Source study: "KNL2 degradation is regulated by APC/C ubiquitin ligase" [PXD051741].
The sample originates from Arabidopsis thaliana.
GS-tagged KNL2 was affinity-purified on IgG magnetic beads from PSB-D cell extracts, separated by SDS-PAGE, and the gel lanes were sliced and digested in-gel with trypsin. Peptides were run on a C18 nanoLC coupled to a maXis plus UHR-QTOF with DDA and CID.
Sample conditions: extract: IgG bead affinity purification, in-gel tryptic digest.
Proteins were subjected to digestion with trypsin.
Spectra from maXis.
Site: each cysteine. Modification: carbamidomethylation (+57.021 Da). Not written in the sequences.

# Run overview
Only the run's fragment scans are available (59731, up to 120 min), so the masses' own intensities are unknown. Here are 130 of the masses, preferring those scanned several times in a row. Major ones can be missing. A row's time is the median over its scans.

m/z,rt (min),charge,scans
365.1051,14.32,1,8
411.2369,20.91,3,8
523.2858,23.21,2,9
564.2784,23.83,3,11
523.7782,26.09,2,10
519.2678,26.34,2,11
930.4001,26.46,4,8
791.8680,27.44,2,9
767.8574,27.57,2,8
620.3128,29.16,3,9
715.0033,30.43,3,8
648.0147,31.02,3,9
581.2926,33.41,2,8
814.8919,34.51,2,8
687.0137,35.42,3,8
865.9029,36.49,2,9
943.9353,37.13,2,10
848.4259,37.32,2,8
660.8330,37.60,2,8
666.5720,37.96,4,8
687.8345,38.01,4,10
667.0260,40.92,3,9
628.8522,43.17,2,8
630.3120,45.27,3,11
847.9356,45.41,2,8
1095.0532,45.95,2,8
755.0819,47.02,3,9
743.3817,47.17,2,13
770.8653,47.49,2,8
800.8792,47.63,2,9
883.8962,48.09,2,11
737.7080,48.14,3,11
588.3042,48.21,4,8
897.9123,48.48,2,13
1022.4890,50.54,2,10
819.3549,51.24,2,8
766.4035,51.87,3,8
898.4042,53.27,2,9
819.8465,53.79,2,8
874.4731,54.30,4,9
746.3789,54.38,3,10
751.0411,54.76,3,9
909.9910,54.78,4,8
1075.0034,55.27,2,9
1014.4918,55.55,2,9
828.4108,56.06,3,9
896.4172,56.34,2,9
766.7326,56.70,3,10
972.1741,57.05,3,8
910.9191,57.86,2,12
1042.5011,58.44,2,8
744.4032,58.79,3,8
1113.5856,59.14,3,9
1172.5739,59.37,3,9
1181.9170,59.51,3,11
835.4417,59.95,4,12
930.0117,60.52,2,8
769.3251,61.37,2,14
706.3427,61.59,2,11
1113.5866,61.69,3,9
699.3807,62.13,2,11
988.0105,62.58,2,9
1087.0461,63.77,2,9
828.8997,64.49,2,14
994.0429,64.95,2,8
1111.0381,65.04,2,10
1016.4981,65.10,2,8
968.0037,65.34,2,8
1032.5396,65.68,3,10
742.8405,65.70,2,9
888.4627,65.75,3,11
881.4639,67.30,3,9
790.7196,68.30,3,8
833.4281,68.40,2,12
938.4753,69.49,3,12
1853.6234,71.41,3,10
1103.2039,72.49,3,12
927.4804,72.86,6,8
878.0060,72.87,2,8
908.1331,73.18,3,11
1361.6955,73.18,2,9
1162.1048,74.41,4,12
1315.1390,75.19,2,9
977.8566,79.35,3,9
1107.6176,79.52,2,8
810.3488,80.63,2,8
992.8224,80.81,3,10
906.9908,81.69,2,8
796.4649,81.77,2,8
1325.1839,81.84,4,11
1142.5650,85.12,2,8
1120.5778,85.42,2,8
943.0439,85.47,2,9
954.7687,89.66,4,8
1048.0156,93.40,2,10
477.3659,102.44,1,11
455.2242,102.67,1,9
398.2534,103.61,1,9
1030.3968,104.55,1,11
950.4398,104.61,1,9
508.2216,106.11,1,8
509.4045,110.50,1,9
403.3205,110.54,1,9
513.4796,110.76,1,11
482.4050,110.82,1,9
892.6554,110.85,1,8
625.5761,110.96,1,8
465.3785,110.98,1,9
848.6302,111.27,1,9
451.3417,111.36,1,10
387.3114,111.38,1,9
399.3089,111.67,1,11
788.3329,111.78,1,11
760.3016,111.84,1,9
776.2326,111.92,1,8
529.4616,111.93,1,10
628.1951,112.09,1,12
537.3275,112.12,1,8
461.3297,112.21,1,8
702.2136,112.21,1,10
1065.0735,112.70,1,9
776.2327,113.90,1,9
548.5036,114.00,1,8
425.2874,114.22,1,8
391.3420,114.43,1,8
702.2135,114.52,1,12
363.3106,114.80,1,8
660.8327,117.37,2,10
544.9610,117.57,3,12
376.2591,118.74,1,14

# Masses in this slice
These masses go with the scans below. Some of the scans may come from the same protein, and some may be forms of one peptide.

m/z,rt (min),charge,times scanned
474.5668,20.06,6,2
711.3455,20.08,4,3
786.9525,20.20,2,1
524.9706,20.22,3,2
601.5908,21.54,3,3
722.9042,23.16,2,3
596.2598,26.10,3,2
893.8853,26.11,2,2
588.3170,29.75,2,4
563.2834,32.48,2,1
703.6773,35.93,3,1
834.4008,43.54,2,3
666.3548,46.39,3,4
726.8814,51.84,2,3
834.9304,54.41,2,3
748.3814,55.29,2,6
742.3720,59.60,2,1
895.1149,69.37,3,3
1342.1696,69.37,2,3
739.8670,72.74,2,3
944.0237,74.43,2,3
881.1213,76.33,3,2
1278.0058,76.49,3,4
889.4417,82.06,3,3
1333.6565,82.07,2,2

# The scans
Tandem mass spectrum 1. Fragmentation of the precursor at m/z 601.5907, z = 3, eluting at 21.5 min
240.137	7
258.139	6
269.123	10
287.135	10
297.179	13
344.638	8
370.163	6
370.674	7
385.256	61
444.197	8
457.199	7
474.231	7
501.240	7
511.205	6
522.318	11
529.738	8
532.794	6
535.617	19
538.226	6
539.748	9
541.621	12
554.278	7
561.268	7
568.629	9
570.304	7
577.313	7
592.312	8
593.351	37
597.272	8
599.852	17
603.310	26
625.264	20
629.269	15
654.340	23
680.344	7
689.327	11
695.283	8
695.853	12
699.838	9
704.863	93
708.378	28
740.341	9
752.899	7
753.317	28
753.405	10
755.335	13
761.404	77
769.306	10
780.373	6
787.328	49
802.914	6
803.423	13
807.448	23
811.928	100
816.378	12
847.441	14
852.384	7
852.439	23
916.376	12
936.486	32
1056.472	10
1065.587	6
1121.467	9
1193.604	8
Proposed peptide: TQGCVHGFYGASSM(+15.99)ER
How sure: 90%
Source protein: TIM-barrel signal transduction protein (AXX17_At5g66350, A0A178UIK5)
Fragment assignments:
mz,ion
269.123,b3-H2O
287.135,b3
444.197,b8++
474.231,y4-CH4SO
538.226,y4
597.272,y11-CH4SO++
625.264,y5
629.269,y11++
753.317,y7
755.335,y14-CH4SO++
787.328,y14++
852.384,y8-CH4SO
916.376,y8
1056.472,y10-CH4SO

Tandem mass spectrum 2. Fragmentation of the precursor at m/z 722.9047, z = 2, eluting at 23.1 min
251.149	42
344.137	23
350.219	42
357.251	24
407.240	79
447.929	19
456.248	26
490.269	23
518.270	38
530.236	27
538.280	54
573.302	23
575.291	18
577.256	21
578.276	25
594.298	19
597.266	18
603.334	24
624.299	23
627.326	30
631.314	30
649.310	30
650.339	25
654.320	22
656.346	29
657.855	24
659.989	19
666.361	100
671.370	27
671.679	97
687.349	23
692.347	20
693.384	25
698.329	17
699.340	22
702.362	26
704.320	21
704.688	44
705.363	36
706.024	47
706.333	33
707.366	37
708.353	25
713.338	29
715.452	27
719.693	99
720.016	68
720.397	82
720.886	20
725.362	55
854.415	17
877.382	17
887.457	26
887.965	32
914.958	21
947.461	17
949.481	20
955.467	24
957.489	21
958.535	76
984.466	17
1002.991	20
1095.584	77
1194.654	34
Proposed peptide: IHVHNEQVSLIR
How sure: 99%
Source protein: TIM-barrel signal transduction protein (AXX17_At5g66350, A0A178UIK5)
Fragment assignments:
mz,ion
251.149,b2
350.219,b3
627.326,b11-NH3++
657.855,y11-NH3++
666.361,y11++
713.338,b6-NH3
715.452,y6
957.489,b8
958.535,y8
1095.584,y9
1194.654,y10

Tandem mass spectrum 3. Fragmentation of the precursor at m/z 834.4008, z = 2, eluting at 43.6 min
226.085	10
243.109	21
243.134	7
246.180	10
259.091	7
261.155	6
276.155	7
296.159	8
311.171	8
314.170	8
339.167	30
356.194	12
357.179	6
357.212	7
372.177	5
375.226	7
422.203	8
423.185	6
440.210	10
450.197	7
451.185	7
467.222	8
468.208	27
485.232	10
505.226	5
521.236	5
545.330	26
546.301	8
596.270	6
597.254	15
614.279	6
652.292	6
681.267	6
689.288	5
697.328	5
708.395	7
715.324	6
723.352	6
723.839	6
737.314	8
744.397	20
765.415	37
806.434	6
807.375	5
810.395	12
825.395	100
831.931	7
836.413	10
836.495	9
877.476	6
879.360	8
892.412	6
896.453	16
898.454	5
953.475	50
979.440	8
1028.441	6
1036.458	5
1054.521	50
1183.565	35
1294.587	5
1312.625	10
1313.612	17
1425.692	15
Proposed peptide: QNLEETGMGYGLEVK
How sure: 99%
Source protein: TIM-barrel signal transduction protein (AXX17_At5g66350, A0A178UIK5)
Fragment assignments:
mz,ion
226.085,b2-NH3
243.109,b2
243.134,LE internal
246.180,y2
259.091,EE internal
339.167,b3-NH3
356.194,b3
357.179,NLE internal
357.212,y3-H2O
372.177,LEE internal
375.226,y3
467.222,b4-H2O
468.208,b4-NH3
485.232,b4
545.330,y5
596.270,b5-H2O
597.254,b5-NH3
614.279,b5
708.395,y6
715.324,b6
765.415,y7
825.395,precursor-H2O++
896.453,y8
953.475,y9
1054.521,y10
1183.565,y11
1294.587,y12-H2O
1312.625,y12
1425.692,y13

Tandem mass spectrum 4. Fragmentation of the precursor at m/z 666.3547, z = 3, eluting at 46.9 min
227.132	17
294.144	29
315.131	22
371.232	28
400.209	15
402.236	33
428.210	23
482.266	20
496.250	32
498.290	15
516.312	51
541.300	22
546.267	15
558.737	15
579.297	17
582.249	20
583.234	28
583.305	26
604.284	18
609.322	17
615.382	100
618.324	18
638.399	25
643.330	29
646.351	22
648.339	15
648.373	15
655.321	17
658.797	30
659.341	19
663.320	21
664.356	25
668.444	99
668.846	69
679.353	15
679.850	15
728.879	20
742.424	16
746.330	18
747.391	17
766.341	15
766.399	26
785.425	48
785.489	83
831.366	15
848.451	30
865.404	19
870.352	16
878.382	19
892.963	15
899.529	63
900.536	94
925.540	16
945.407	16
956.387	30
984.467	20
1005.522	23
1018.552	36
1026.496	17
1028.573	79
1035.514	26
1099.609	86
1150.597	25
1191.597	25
Proposed peptide: AGADIIVAHMGLTTSGNIGAK
How sure: 90%
Source protein: TIM-barrel signal transduction protein (AXX17_At5g66350, A0A178UIK5)
Fragment assignments:
mz,ion
315.131,b4
371.232,y4-NH3
428.210,b5
541.300,b6
646.351,y7
679.353,y14++
679.850,y14++ isotope
728.879,y15++
747.391,y8
785.425,y16++
848.451,b9
1018.552,y11

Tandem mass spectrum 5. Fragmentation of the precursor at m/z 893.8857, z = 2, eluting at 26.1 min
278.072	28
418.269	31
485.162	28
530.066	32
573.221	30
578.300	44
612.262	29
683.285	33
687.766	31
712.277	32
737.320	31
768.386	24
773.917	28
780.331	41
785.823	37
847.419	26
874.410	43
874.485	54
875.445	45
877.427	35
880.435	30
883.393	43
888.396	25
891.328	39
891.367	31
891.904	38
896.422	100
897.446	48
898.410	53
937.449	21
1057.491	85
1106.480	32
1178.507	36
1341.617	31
Proposed peptide: TQGCVHGFYGASSMER
How sure: 60%
Alternatives: anything else, probability 40%
Source protein: TIM-barrel signal transduction protein (AXX17_At5g66350, A0A178UIK5), if the peptide is right
Fragment assignments:
mz,ion
612.262,y11-H2O++
683.285,b6
737.320,y7
1178.507,b11

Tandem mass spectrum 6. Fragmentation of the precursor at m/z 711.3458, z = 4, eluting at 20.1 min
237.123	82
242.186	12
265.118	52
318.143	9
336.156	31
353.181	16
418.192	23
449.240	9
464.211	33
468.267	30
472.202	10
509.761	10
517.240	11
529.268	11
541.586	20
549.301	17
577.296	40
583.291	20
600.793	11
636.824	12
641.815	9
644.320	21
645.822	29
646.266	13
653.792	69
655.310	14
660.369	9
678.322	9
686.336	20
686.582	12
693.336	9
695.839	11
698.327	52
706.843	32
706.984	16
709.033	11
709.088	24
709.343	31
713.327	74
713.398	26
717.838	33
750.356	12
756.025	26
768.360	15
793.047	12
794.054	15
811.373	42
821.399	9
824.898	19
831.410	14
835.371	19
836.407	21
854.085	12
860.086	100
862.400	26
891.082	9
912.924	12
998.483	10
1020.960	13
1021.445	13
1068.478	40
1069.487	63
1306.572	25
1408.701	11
Proposed peptide: TYAQIKPSETTSTKPSTGEHDDGHVR
How sure: 99%
Source protein: TIM-barrel signal transduction protein (AXX17_At5g66350, A0A178UIK5)
Fragment assignments:
mz,ion
237.123,a2
242.186,IK internal
265.118,b2
318.143,b3-H2O
336.156,b3
418.192,y7++
464.211,b4
468.267,y4
472.202,PSTGE internal
509.761,b9++
541.586,y15+++
549.301,a5
577.296,b5
583.291,y5
653.792,y12++
695.839,b13-H2O++
698.327,y6
706.843,precursor-H2O++++
713.327,y20+++
717.838,y13++
756.025,y21+++
768.360,y14++
811.373,b23+++
835.371,y7
836.407,y23+++
860.086,y24+++
862.400,y16++
912.924,y17++
1020.960,y19++
1021.445,y9
1069.487,y20++
1306.572,y12
1408.701,b13

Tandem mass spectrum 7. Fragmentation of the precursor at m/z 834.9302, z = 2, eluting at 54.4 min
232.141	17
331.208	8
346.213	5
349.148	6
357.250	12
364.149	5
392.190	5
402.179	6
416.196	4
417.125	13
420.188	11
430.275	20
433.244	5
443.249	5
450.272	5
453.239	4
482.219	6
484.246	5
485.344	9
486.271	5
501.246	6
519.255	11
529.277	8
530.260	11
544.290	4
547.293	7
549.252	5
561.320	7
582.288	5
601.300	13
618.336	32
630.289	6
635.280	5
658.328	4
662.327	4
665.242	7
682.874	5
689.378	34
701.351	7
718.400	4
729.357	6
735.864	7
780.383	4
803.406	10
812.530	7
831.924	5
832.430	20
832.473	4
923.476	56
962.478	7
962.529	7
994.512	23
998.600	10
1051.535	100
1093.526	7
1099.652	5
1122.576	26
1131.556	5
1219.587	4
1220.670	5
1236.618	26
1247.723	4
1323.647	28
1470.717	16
Proposed peptide: VVFSNAGASFAGMVVGR
How sure: 99%
Source protein: TIM-barrel signal transduction protein (AXX17_At5g66350, A0A178UIK5)
Fragment assignments:
mz,ion
232.141,y2
331.208,y3
346.213,b3
349.148,FSN internal
420.188,FSNA internal
430.275,y4
433.244,b4
453.239,y9-H2O++
529.277,b5-H2O
530.260,b5-NH3
544.290,y5-NH3
547.293,b5
561.320,y5
601.300,b6-NH3
658.328,b7-NH3
662.327,y14++
689.378,y7
729.357,b8-NH3
735.864,y15++
923.476,y9
962.478,b10-H2O
994.512,y10
1122.576,y12
1219.587,y13-NH3
1236.618,y13
1323.647,y14
1470.717,y15

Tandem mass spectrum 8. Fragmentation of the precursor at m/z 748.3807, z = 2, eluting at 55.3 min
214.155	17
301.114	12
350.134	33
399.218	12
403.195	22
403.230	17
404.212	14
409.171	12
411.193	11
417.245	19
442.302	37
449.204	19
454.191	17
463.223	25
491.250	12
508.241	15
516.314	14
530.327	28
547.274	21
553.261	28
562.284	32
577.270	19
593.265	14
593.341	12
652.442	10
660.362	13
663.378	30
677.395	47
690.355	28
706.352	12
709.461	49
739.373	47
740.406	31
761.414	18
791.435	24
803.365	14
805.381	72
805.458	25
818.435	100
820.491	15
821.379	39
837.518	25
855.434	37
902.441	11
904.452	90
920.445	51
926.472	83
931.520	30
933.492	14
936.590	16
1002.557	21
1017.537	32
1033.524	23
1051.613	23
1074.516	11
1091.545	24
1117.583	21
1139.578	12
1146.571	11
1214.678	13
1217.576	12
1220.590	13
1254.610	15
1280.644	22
Proposed peptide: QIDNVADFAFVTR
How sure: 99%
Source protein: TIM-barrel signal transduction protein (AXX17_At5g66350, A0A178UIK5)
Fragment assignments:
mz,ion
214.155,a2
454.191,b4-NH3
553.261,b5-NH3
593.341,y5
739.373,precursor-H2O++
740.406,y6
855.434,y7
926.472,y8
1139.578,y10
1220.590,b11
1254.610,y11
Likely co-fragmented peptide: IVYDAIGTLADSVR [z=2] - b4 491.250, b5 562.284, y6 660.362, y7 761.414, y8 818.435, y9 931.520, y10 1002.557, y11 1117.583, y12 1280.644

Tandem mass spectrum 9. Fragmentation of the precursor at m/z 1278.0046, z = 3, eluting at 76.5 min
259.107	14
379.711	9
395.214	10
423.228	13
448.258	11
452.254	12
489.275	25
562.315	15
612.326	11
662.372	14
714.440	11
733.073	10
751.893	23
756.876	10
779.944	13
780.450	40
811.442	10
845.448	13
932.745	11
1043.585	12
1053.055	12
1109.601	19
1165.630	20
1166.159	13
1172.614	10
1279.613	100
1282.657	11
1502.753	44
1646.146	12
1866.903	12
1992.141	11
Proposed peptide: VIVSTVASGQTEPYVGTSDLVLIPSLVDVCGINSVSR
How sure: 60%
Alternatives: anything else, probability 40%
Source protein: TIM-barrel signal transduction protein (AXX17_At5g66350, A0A178UIK5), if the peptide is right
Fragment assignments:
mz,ion
448.258,y4
751.893,y14++
1043.585,b11
1172.614,b12
1502.753,y14

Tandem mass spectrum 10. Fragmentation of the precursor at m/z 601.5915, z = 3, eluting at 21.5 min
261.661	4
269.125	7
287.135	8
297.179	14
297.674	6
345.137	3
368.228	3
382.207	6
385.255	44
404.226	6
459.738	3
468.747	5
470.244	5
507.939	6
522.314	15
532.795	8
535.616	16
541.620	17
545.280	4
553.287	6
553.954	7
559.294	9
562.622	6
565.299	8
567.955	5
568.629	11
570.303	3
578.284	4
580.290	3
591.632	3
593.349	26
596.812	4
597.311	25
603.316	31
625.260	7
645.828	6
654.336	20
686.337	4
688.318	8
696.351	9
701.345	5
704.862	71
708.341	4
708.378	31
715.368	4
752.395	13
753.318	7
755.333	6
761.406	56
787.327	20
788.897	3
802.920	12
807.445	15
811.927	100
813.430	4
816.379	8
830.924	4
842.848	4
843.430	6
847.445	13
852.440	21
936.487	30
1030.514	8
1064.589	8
The same precursor as scan 1 and at about the same time. The peaks in common include that scan's b3, y5, y7 and y14++.
Proposed peptide: TQGCVHGFYGASSM(+15.99)ER
How sure: 90%
Source protein: TIM-barrel signal transduction protein (AXX17_At5g66350, A0A178UIK5)
Fragment assignments:
mz,ion
269.125,b3-H2O
287.135,b3
625.260,y5
753.318,y7
755.333,y14-CH4SO++
787.327,y14++
842.848,y15-NH3++

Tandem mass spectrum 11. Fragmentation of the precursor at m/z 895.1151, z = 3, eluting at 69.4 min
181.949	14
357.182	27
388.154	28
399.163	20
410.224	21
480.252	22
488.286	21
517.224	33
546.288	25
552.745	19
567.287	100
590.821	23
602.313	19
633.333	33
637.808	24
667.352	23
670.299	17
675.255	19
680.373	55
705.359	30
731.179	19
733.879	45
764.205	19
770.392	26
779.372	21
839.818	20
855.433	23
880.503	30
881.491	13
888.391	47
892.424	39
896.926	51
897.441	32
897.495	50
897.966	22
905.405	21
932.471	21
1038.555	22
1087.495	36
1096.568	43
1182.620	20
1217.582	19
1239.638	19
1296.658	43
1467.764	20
Proposed peptide: QAFEDNSLAGAIGLGGSGGTSLISSAFR
How sure: 90%
Source protein: TIM-barrel signal transduction protein (AXX17_At5g66350, A0A178UIK5)
Fragment assignments:
mz,ion
480.252,y4
567.287,y5
680.373,y6
733.879,y16++
880.503,y8
905.405,b8
1038.555,y10
1182.620,y12
1217.582,b12
1239.638,y13
1296.658,y14

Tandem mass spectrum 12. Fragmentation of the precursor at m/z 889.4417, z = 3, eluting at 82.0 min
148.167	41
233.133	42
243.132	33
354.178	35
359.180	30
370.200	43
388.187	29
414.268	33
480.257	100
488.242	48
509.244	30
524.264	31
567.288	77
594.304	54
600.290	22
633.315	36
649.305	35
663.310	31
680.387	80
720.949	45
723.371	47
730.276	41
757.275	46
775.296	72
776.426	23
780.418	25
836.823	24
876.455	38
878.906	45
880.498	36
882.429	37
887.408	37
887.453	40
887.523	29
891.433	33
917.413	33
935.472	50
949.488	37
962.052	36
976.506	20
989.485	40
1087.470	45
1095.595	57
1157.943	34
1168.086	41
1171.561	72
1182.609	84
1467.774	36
Relative to scan 11, this peptide measures about 17.02 Da lighter. Recurring here: scan 11's y4, y5, y8 and y12.
Proposed peptide: (-17.03)-QAFEDNSLAGAIGLGGSGGTSLISSAFR
How sure: 90%
Source protein: TIM-barrel signal transduction protein (AXX17_At5g66350, A0A178UIK5)
Fragment assignments:
mz,ion
480.257,y4
567.288,y5
757.275,b7-H2O
775.296,b7
776.426,y7-NH3
880.498,y8
1087.470,b11
1095.595,y11
1182.609,y12

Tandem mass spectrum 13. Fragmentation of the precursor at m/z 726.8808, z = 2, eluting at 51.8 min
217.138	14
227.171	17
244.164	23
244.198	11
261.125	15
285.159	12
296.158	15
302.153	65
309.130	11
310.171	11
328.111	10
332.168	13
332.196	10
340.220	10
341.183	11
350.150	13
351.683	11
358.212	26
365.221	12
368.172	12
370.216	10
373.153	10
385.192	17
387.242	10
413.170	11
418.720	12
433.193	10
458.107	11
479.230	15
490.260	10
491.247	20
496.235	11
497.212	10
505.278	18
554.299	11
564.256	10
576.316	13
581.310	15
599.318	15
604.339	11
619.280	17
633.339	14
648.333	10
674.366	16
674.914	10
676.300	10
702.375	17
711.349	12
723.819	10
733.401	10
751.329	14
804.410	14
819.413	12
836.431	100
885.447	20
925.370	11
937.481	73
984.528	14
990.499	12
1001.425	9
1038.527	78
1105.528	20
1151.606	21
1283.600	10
Proposed peptide: MGLLTTPYAFNPK
How sure: 99%
Source protein: TIM-barrel signal transduction protein (AXX17_At5g66350, A0A178UIK5)
Fragment assignments:
mz,ion
244.164,y2
261.125,PY internal
302.153,b3
341.183,y3-NH3
358.212,y3
418.720,y7++
479.230,PYAF internal
505.278,y4
576.316,y5
599.318,b6-H2O
819.413,y7-NH3
836.431,y7
937.481,y8
1038.527,y9
1151.606,y10

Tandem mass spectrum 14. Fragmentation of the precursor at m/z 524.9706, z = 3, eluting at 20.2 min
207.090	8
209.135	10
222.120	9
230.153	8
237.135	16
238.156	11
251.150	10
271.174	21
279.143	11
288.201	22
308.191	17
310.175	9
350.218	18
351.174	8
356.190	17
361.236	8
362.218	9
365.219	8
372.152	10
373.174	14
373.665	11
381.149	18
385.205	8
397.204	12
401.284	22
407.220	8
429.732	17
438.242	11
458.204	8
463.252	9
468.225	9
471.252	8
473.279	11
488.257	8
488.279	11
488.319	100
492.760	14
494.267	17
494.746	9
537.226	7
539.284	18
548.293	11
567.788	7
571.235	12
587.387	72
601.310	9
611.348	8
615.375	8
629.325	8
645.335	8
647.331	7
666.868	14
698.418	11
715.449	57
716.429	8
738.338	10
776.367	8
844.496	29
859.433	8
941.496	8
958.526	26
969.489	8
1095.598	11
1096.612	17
Relative to scan 2, this peptide measures about 128.10 Da heavier. The peaks in common include that scan's y6, y8 and y9.
Proposed peptide: KIHVHNEQVSLIR
How sure: 99%
Source protein: TIM-barrel signal transduction protein (AXX17_At5g66350, A0A178UIK5)
Fragment assignments:
mz,ion
237.135,HV internal
251.150,IH internal
271.174,y2-NH3
288.201,y2
308.191,b5++
350.218,IHV internal
361.236,b3-H2O
362.218,b3-NH3
365.219,b6++
372.152,NEQ internal
381.149,HNE internal
401.284,y3
429.732,b7++
471.252,y8-NH3++
488.319,y4
539.284,y9-H2O++
548.293,y9++
587.387,y5
615.375,b5
698.418,y6-NH3
715.449,y6
844.496,y7
941.496,y8-NH3
958.526,y8
969.489,b8-NH3
1095.598,y9

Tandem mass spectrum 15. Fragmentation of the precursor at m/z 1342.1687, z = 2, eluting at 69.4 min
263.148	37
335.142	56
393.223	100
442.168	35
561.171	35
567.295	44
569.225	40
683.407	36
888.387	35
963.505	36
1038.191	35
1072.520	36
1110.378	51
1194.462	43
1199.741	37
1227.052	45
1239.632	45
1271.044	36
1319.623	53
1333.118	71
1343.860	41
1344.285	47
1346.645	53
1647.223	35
Proposed peptide: QAFEDNSLAGAIGLGGSGGTSLISSAFR
How sure: 60%
Alternatives: anything else, probability 40%
Source protein: TIM-barrel signal transduction protein (AXX17_At5g66350, A0A178UIK5), if the peptide is right
Fragment assignments:
mz,ion
393.223,y3
567.295,y5
888.387,b8-NH3
1239.632,y13

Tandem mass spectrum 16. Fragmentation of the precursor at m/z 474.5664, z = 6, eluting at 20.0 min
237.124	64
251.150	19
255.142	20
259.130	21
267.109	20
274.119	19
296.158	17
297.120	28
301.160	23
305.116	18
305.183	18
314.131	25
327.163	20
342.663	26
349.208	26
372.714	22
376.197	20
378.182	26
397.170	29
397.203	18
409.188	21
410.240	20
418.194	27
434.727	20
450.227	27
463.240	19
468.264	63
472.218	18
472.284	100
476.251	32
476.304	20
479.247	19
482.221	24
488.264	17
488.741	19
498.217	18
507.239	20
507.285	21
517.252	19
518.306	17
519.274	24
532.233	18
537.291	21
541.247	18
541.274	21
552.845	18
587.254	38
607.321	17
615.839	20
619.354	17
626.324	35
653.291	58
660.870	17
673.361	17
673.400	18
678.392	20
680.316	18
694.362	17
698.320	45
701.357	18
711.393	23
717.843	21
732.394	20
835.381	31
Same neutral mass as scan 6, in a different charge state and at about the same time. Recurring here: scan 6's y4, y6, y7, y7++ and y13++.
Proposed peptide: TYAQIKPSETTSTKPSTGEHDDGHVR
How sure: 60%
Alternatives: anything else, probability 40%
Source protein: TIM-barrel signal transduction protein (AXX17_At5g66350, A0A178UIK5), if the peptide is right
Fragment assignments:
mz,ion
237.124,a2
409.188,y7-H2O++
418.194,y7++
468.264,y4
680.316,y6-H2O
698.320,y6
717.843,y13++
835.381,y7

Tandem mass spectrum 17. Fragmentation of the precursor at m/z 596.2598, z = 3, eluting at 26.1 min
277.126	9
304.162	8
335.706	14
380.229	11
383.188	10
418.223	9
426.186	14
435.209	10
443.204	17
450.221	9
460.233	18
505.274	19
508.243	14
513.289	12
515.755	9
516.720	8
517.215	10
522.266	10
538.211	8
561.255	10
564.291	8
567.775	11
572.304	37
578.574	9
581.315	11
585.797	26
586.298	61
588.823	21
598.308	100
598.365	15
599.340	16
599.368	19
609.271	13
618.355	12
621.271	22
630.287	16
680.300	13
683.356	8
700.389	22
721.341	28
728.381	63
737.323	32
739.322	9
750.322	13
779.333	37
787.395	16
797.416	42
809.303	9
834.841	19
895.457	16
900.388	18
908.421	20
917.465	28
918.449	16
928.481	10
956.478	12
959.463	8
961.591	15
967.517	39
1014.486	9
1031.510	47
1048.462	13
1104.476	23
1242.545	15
Relative to scan 1, the neutral mass is about 15.99 Da lighter. Moved by the same mass, divided by the ion's charge: that scan's y5 to 609.271, y7 to 737.323, y8 to 900.388, y11++ to 621.271, y14++ to 779.333.
Proposed peptide: TQGCVHGFYGASSMER
How sure: 99%
Source protein: TIM-barrel signal transduction protein (AXX17_At5g66350, A0A178UIK5)
Fragment assignments:
mz,ion
304.162,y2
516.720,b9-H2O++
517.215,b9-NH3++
609.271,y5
621.271,y11++
680.300,y6
737.323,y7
779.333,y14++
834.841,y15-NH3++
900.388,y8
1104.476,y10

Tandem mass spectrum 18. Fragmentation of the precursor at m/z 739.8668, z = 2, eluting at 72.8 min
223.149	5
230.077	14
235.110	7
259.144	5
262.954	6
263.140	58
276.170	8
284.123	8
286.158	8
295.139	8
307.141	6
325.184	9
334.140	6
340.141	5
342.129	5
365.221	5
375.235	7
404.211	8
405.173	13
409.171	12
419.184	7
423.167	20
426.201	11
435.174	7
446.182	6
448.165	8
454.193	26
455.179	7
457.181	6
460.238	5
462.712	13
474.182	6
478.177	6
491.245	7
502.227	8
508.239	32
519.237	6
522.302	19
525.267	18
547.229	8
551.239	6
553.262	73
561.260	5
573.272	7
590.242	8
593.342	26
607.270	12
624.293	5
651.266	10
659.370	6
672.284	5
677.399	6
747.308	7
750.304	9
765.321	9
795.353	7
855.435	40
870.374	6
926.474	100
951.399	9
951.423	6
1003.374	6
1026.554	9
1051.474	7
Compared with scan 8, this peptide measures about 17.03 Da lighter. Shared peaks include scan 8's y5, y7 and y8.
Proposed peptide: (-17.03)-QIDNVADFAFVTR
How sure: 99%
Source protein: TIM-barrel signal transduction protein (AXX17_At5g66350, A0A178UIK5)
Fragment assignments:
mz,ion
259.144,y2-NH3
276.170,y2
334.140,ADF internal
375.235,y3
426.201,a4
454.193,b4
522.302,y4
525.267,a5
553.262,b5
593.342,y5
607.270,b6-NH3
624.293,b6
855.435,y7
926.474,y8

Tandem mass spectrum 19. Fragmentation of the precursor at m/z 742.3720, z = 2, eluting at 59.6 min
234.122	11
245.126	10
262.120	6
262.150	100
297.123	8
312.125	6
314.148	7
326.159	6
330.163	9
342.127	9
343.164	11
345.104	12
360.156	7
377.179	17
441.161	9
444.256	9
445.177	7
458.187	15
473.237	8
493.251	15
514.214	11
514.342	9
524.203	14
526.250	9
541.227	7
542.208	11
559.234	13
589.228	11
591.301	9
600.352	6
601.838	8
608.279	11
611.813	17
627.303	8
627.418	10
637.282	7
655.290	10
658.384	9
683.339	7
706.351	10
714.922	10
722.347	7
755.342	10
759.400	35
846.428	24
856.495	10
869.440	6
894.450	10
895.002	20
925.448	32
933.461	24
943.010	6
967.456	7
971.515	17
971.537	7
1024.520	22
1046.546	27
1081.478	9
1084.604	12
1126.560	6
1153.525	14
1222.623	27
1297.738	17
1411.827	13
Proposed peptide: NFPTVGLFDGNFR
How sure: 99%
Source protein: TIM-barrel signal transduction protein (AXX17_At5g66350, A0A178UIK5)
Fragment assignments:
mz,ion
234.122,a2
262.120,b2
493.251,y4
608.279,y5
611.813,y11++
755.342,y6
925.448,y8
1024.520,y9
1222.623,y11

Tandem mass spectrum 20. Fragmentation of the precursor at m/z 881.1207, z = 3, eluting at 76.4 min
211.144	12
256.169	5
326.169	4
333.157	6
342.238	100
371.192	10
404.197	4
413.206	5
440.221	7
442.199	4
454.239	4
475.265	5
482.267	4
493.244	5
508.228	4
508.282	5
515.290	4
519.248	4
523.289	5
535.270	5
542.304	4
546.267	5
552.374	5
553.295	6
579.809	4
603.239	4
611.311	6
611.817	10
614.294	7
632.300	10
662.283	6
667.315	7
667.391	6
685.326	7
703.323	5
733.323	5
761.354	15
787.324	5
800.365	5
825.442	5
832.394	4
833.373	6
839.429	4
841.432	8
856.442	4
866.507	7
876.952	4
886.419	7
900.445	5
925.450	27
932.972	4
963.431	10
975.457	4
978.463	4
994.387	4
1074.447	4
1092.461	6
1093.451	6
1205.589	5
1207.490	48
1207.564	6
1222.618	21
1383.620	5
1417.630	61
Relative to scan 19, this peptide measures about 1157.61 Da heavier. Shared peaks include scan 19's y8, y11 and y11++.
Proposed peptide: QLESIGFVGVQNFPTVGLFDGNFR
How sure: 60%
Alternatives: anything else, probability 40%
Source protein: TIM-barrel signal transduction protein (AXX17_At5g66350, A0A178UIK5), if the peptide is right
Fragment assignments:
mz,ion
371.192,b3
553.295,b5-H2O
611.817,y11++
925.450,y8
1205.589,y11-NH3
1222.618,y11
Likely co-fragmented peptide: VGGFAAEEAMEDPIPIL [z=2] - y3 342.238, y5 552.374, b7 632.300, b11 1092.461, b12 1207.490, b14 1417.630

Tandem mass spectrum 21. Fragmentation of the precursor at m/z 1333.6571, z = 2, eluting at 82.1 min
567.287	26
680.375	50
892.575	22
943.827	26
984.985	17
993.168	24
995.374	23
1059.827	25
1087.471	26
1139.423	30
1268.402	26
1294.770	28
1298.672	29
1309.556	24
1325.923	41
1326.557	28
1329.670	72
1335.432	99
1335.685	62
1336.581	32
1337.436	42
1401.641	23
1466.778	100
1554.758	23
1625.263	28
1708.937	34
Proposed peptide: (-17.03)-QAFEDNSLAGAIGLGGSGGTSLISSAFR
How sure: 60%
Alternatives: anything else, probability 40%
Source protein: TIM-barrel signal transduction protein (AXX17_At5g66350, A0A178UIK5), if the peptide is right
Fragment assignments:
mz,ion
567.287,y5
680.375,y6
1087.471,b11
1466.778,y16

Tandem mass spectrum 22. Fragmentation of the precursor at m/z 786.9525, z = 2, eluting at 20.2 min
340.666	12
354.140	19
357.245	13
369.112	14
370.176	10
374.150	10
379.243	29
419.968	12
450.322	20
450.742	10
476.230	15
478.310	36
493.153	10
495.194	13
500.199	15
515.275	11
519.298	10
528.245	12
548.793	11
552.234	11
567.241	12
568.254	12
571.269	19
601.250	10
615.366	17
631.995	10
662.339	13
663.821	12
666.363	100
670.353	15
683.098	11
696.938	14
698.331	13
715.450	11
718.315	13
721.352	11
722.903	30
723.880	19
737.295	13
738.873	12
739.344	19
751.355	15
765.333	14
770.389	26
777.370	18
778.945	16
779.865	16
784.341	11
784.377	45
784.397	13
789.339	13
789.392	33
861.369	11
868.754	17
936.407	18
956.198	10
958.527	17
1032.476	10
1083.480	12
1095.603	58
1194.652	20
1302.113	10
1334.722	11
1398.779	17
The same neutral mass as scan 14, at another charge and at about the same time. Shared peaks include scan 14's b5, y6, y8 and y9.
Proposed peptide: KIHVHNEQVSLIR
How sure: 99%
Source protein: TIM-barrel signal transduction protein (AXX17_At5g66350, A0A178UIK5)
Fragment assignments:
mz,ion
379.243,b3
478.310,b4
615.366,b5
666.363,y11++
715.450,y6
722.903,y12++
958.527,y8
1095.603,y9
1194.652,y10
1398.779,b12

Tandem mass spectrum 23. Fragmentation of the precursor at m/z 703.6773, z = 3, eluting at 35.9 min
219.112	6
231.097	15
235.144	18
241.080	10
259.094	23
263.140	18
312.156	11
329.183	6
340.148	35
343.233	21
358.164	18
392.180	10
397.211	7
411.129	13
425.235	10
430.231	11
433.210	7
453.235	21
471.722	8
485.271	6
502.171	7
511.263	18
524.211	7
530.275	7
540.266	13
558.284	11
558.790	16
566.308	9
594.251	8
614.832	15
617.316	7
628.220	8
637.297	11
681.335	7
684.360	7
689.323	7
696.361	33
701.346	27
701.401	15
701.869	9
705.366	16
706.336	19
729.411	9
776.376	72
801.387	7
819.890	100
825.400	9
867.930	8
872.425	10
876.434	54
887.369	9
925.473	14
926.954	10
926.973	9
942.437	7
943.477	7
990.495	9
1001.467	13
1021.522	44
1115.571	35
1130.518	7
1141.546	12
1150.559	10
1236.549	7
Proposed peptide: EEVLSCYIGSNQEEKPVK
How sure: 99%
Source protein: TIM-barrel signal transduction protein (AXX17_At5g66350, A0A178UIK5)
Fragment assignments:
mz,ion
231.097,a2
241.080,b2-H2O
259.094,b2
340.148,b3-H2O
343.233,y3
358.164,b3
453.235,b4-H2O
540.266,b5-H2O
558.284,b5
614.832,y11++
696.361,y12++
729.411,y6
776.376,y13++
819.890,y14++
867.930,y15-NH3++
876.434,y15++
990.495,y17++
1115.571,y10

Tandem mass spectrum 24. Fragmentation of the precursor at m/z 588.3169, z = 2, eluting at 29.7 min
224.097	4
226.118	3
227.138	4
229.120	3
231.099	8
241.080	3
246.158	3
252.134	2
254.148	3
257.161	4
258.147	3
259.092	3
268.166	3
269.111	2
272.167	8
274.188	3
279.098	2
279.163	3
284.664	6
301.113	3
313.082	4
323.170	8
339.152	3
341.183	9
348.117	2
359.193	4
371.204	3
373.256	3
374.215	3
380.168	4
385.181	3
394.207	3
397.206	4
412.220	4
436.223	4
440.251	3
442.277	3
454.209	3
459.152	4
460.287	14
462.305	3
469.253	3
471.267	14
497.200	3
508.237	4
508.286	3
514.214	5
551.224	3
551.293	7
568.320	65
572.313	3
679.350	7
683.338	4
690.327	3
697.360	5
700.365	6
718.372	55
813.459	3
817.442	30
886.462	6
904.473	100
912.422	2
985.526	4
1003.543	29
Proposed peptide: TAVSVEESVVR
How sure: 99%
Source protein: TIM-barrel signal transduction protein (AXX17_At5g66350, A0A178UIK5)
Fragment assignments:
mz,ion
229.120,VE internal
231.099,EE-CO internal
241.080,EE-H2O internal
254.148,b3-H2O
257.161,y2-NH3
258.147,AVS internal
259.092,EE internal
274.188,y2
341.183,b4-H2O
359.193,b4
373.256,y3
440.251,b5-H2O
442.277,y4-H2O
460.287,y4
700.365,y6-H2O
718.372,y6
817.442,y7
886.462,y8-H2O
904.473,y8
985.526,y9-H2O
1003.543,y9

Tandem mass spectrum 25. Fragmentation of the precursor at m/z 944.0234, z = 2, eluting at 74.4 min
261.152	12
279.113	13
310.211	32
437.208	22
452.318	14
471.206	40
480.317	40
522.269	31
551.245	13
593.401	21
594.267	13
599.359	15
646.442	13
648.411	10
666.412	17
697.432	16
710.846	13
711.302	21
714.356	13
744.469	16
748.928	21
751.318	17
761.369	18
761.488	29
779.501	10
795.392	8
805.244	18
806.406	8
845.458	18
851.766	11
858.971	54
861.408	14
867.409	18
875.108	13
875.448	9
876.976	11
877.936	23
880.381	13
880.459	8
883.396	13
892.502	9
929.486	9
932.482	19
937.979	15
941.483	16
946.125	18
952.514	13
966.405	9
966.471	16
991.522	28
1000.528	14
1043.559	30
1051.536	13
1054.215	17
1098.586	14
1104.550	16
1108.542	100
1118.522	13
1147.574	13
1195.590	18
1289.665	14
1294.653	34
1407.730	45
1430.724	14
Proposed peptide: GIPLVLSVGALDMVNFGGK
How sure: 90%
Source protein: TIM-barrel signal transduction protein (AXX17_At5g66350, A0A178UIK5)
Fragment assignments:
mz,ion
261.152,y3
310.211,PLV internal
480.317,b5
522.269,y5
593.401,b6
761.488,b8-H2O
779.501,b8
858.971,y17++
867.409,y8
1051.536,y10
1108.542,y11
1294.653,y13
1407.730,y14

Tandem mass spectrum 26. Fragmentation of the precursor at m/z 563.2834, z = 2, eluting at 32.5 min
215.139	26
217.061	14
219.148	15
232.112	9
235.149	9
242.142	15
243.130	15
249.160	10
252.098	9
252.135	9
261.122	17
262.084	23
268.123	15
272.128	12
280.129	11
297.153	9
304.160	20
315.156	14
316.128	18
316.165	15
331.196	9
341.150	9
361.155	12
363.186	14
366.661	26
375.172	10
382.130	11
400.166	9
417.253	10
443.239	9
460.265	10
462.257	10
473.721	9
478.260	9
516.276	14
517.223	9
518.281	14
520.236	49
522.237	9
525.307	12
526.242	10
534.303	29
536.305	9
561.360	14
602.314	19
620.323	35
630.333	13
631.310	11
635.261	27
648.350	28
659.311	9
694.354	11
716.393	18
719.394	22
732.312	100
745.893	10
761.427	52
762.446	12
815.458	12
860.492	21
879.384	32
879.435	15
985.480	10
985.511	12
Proposed peptide: VFCVGTVDTK
How sure: 90%
Source protein: TIM-barrel signal transduction protein (AXX17_At5g66350, A0A178UIK5)
Fragment assignments:
mz,ion
219.148,a2
363.186,y3
462.257,y4
602.314,y6-H2O
620.323,y6
719.394,y7
879.435,y8

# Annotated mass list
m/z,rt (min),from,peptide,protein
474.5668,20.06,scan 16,TYAQIKPSETTSTKPSTGEHDDGHVR (uncertain),"TIM-barrel signal transduction protein (A0A178UIK5), if the peptide is right"
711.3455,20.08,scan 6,TYAQIKPSETTSTKPSTGEHDDGHVR,TIM-barrel signal transduction protein (A0A178UIK5)
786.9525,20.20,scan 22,KIHVHNEQVSLIR,TIM-barrel signal transduction protein (A0A178UIK5)
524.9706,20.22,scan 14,KIHVHNEQVSLIR,TIM-barrel signal transduction protein (A0A178UIK5)
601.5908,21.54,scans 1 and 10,TQGCVHGFYGASSM(+15.99)ER,TIM-barrel signal transduction protein (A0A178UIK5)
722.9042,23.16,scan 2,IHVHNEQVSLIR,TIM-barrel signal transduction protein (A0A178UIK5)
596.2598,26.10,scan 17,TQGCVHGFYGASSMER,TIM-barrel signal transduction protein (A0A178UIK5)
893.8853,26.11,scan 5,TQGCVHGFYGASSMER (uncertain),"TIM-barrel signal transduction protein (A0A178UIK5), if the peptide is right"
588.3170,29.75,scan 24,TAVSVEESVVR,TIM-barrel signal transduction protein (A0A178UIK5)
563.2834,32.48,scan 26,VFCVGTVDTK,TIM-barrel signal transduction protein (A0A178UIK5)
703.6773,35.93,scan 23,EEVLSCYIGSNQEEKPVK,TIM-barrel signal transduction protein (A0A178UIK5)
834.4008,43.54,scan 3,QNLEETGMGYGLEVK,TIM-barrel signal transduction protein (A0A178UIK5)
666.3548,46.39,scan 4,AGADIIVAHMGLTTSGNIGAK,TIM-barrel signal transduction protein (A0A178UIK5)
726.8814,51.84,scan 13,MGLLTTPYAFNPK,TIM-barrel signal transduction protein (A0A178UIK5)
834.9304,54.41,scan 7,VVFSNAGASFAGMVVGR,TIM-barrel signal transduction protein (A0A178UIK5)
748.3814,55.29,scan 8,QIDNVADFAFVTR,TIM-barrel signal transduction protein (A0A178UIK5)
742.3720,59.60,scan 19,NFPTVGLFDGNFR,TIM-barrel signal transduction protein (A0A178UIK5)
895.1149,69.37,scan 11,QAFEDNSLAGAIGLGGSGGTSLISSAFR,TIM-barrel signal transduction protein (A0A178UIK5)
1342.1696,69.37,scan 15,QAFEDNSLAGAIGLGGSGGTSLISSAFR (uncertain),"TIM-barrel signal transduction protein (A0A178UIK5), if the peptide is right"
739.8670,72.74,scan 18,(-17.03)-QIDNVADFAFVTR,TIM-barrel signal transduction protein (A0A178UIK5)
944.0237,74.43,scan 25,GIPLVLSVGALDMVNFGGK,TIM-barrel signal transduction protein (A0A178UIK5)
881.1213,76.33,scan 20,QLESIGFVGVQNFPTVGLFDGNFR (uncertain),"TIM-barrel signal transduction protein (A0A178UIK5), if the peptide is right"
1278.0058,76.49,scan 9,VIVSTVASGQTEPYVGTSDLVLIPSLVDVCGINSVSR (uncertain),"TIM-barrel signal transduction protein (A0A178UIK5), if the peptide is right"
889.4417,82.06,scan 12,(-17.03)-QAFEDNSLAGAIGLGGSGGTSLISSAFR,TIM-barrel signal transduction protein (A0A178UIK5)
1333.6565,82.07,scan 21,(-17.03)-QAFEDNSLAGAIGLGGSGGTSLISSAFR (uncertain),"TIM-barrel signal transduction protein (A0A178UIK5), if the peptide is right"

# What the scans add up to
- Scans 1, 2, 3, 4, 6, 7, 8, 10, 11, 12, 13, 14, 17, 18, 19, 22, 23, 24, 25 and 26: 15 peptides of TIM-barrel signal transduction protein (AXX17_At5g66350, A0A178UIK5). These scans cover residues 8-17, 58-88, 110-137, 183-199, 297-315, 326-338, 433-458, 596-623, 631-643, 651-682 and 719-734 of its 754 residues. Scans 5, 9, 15, 16, 20 and 21 may belong here too.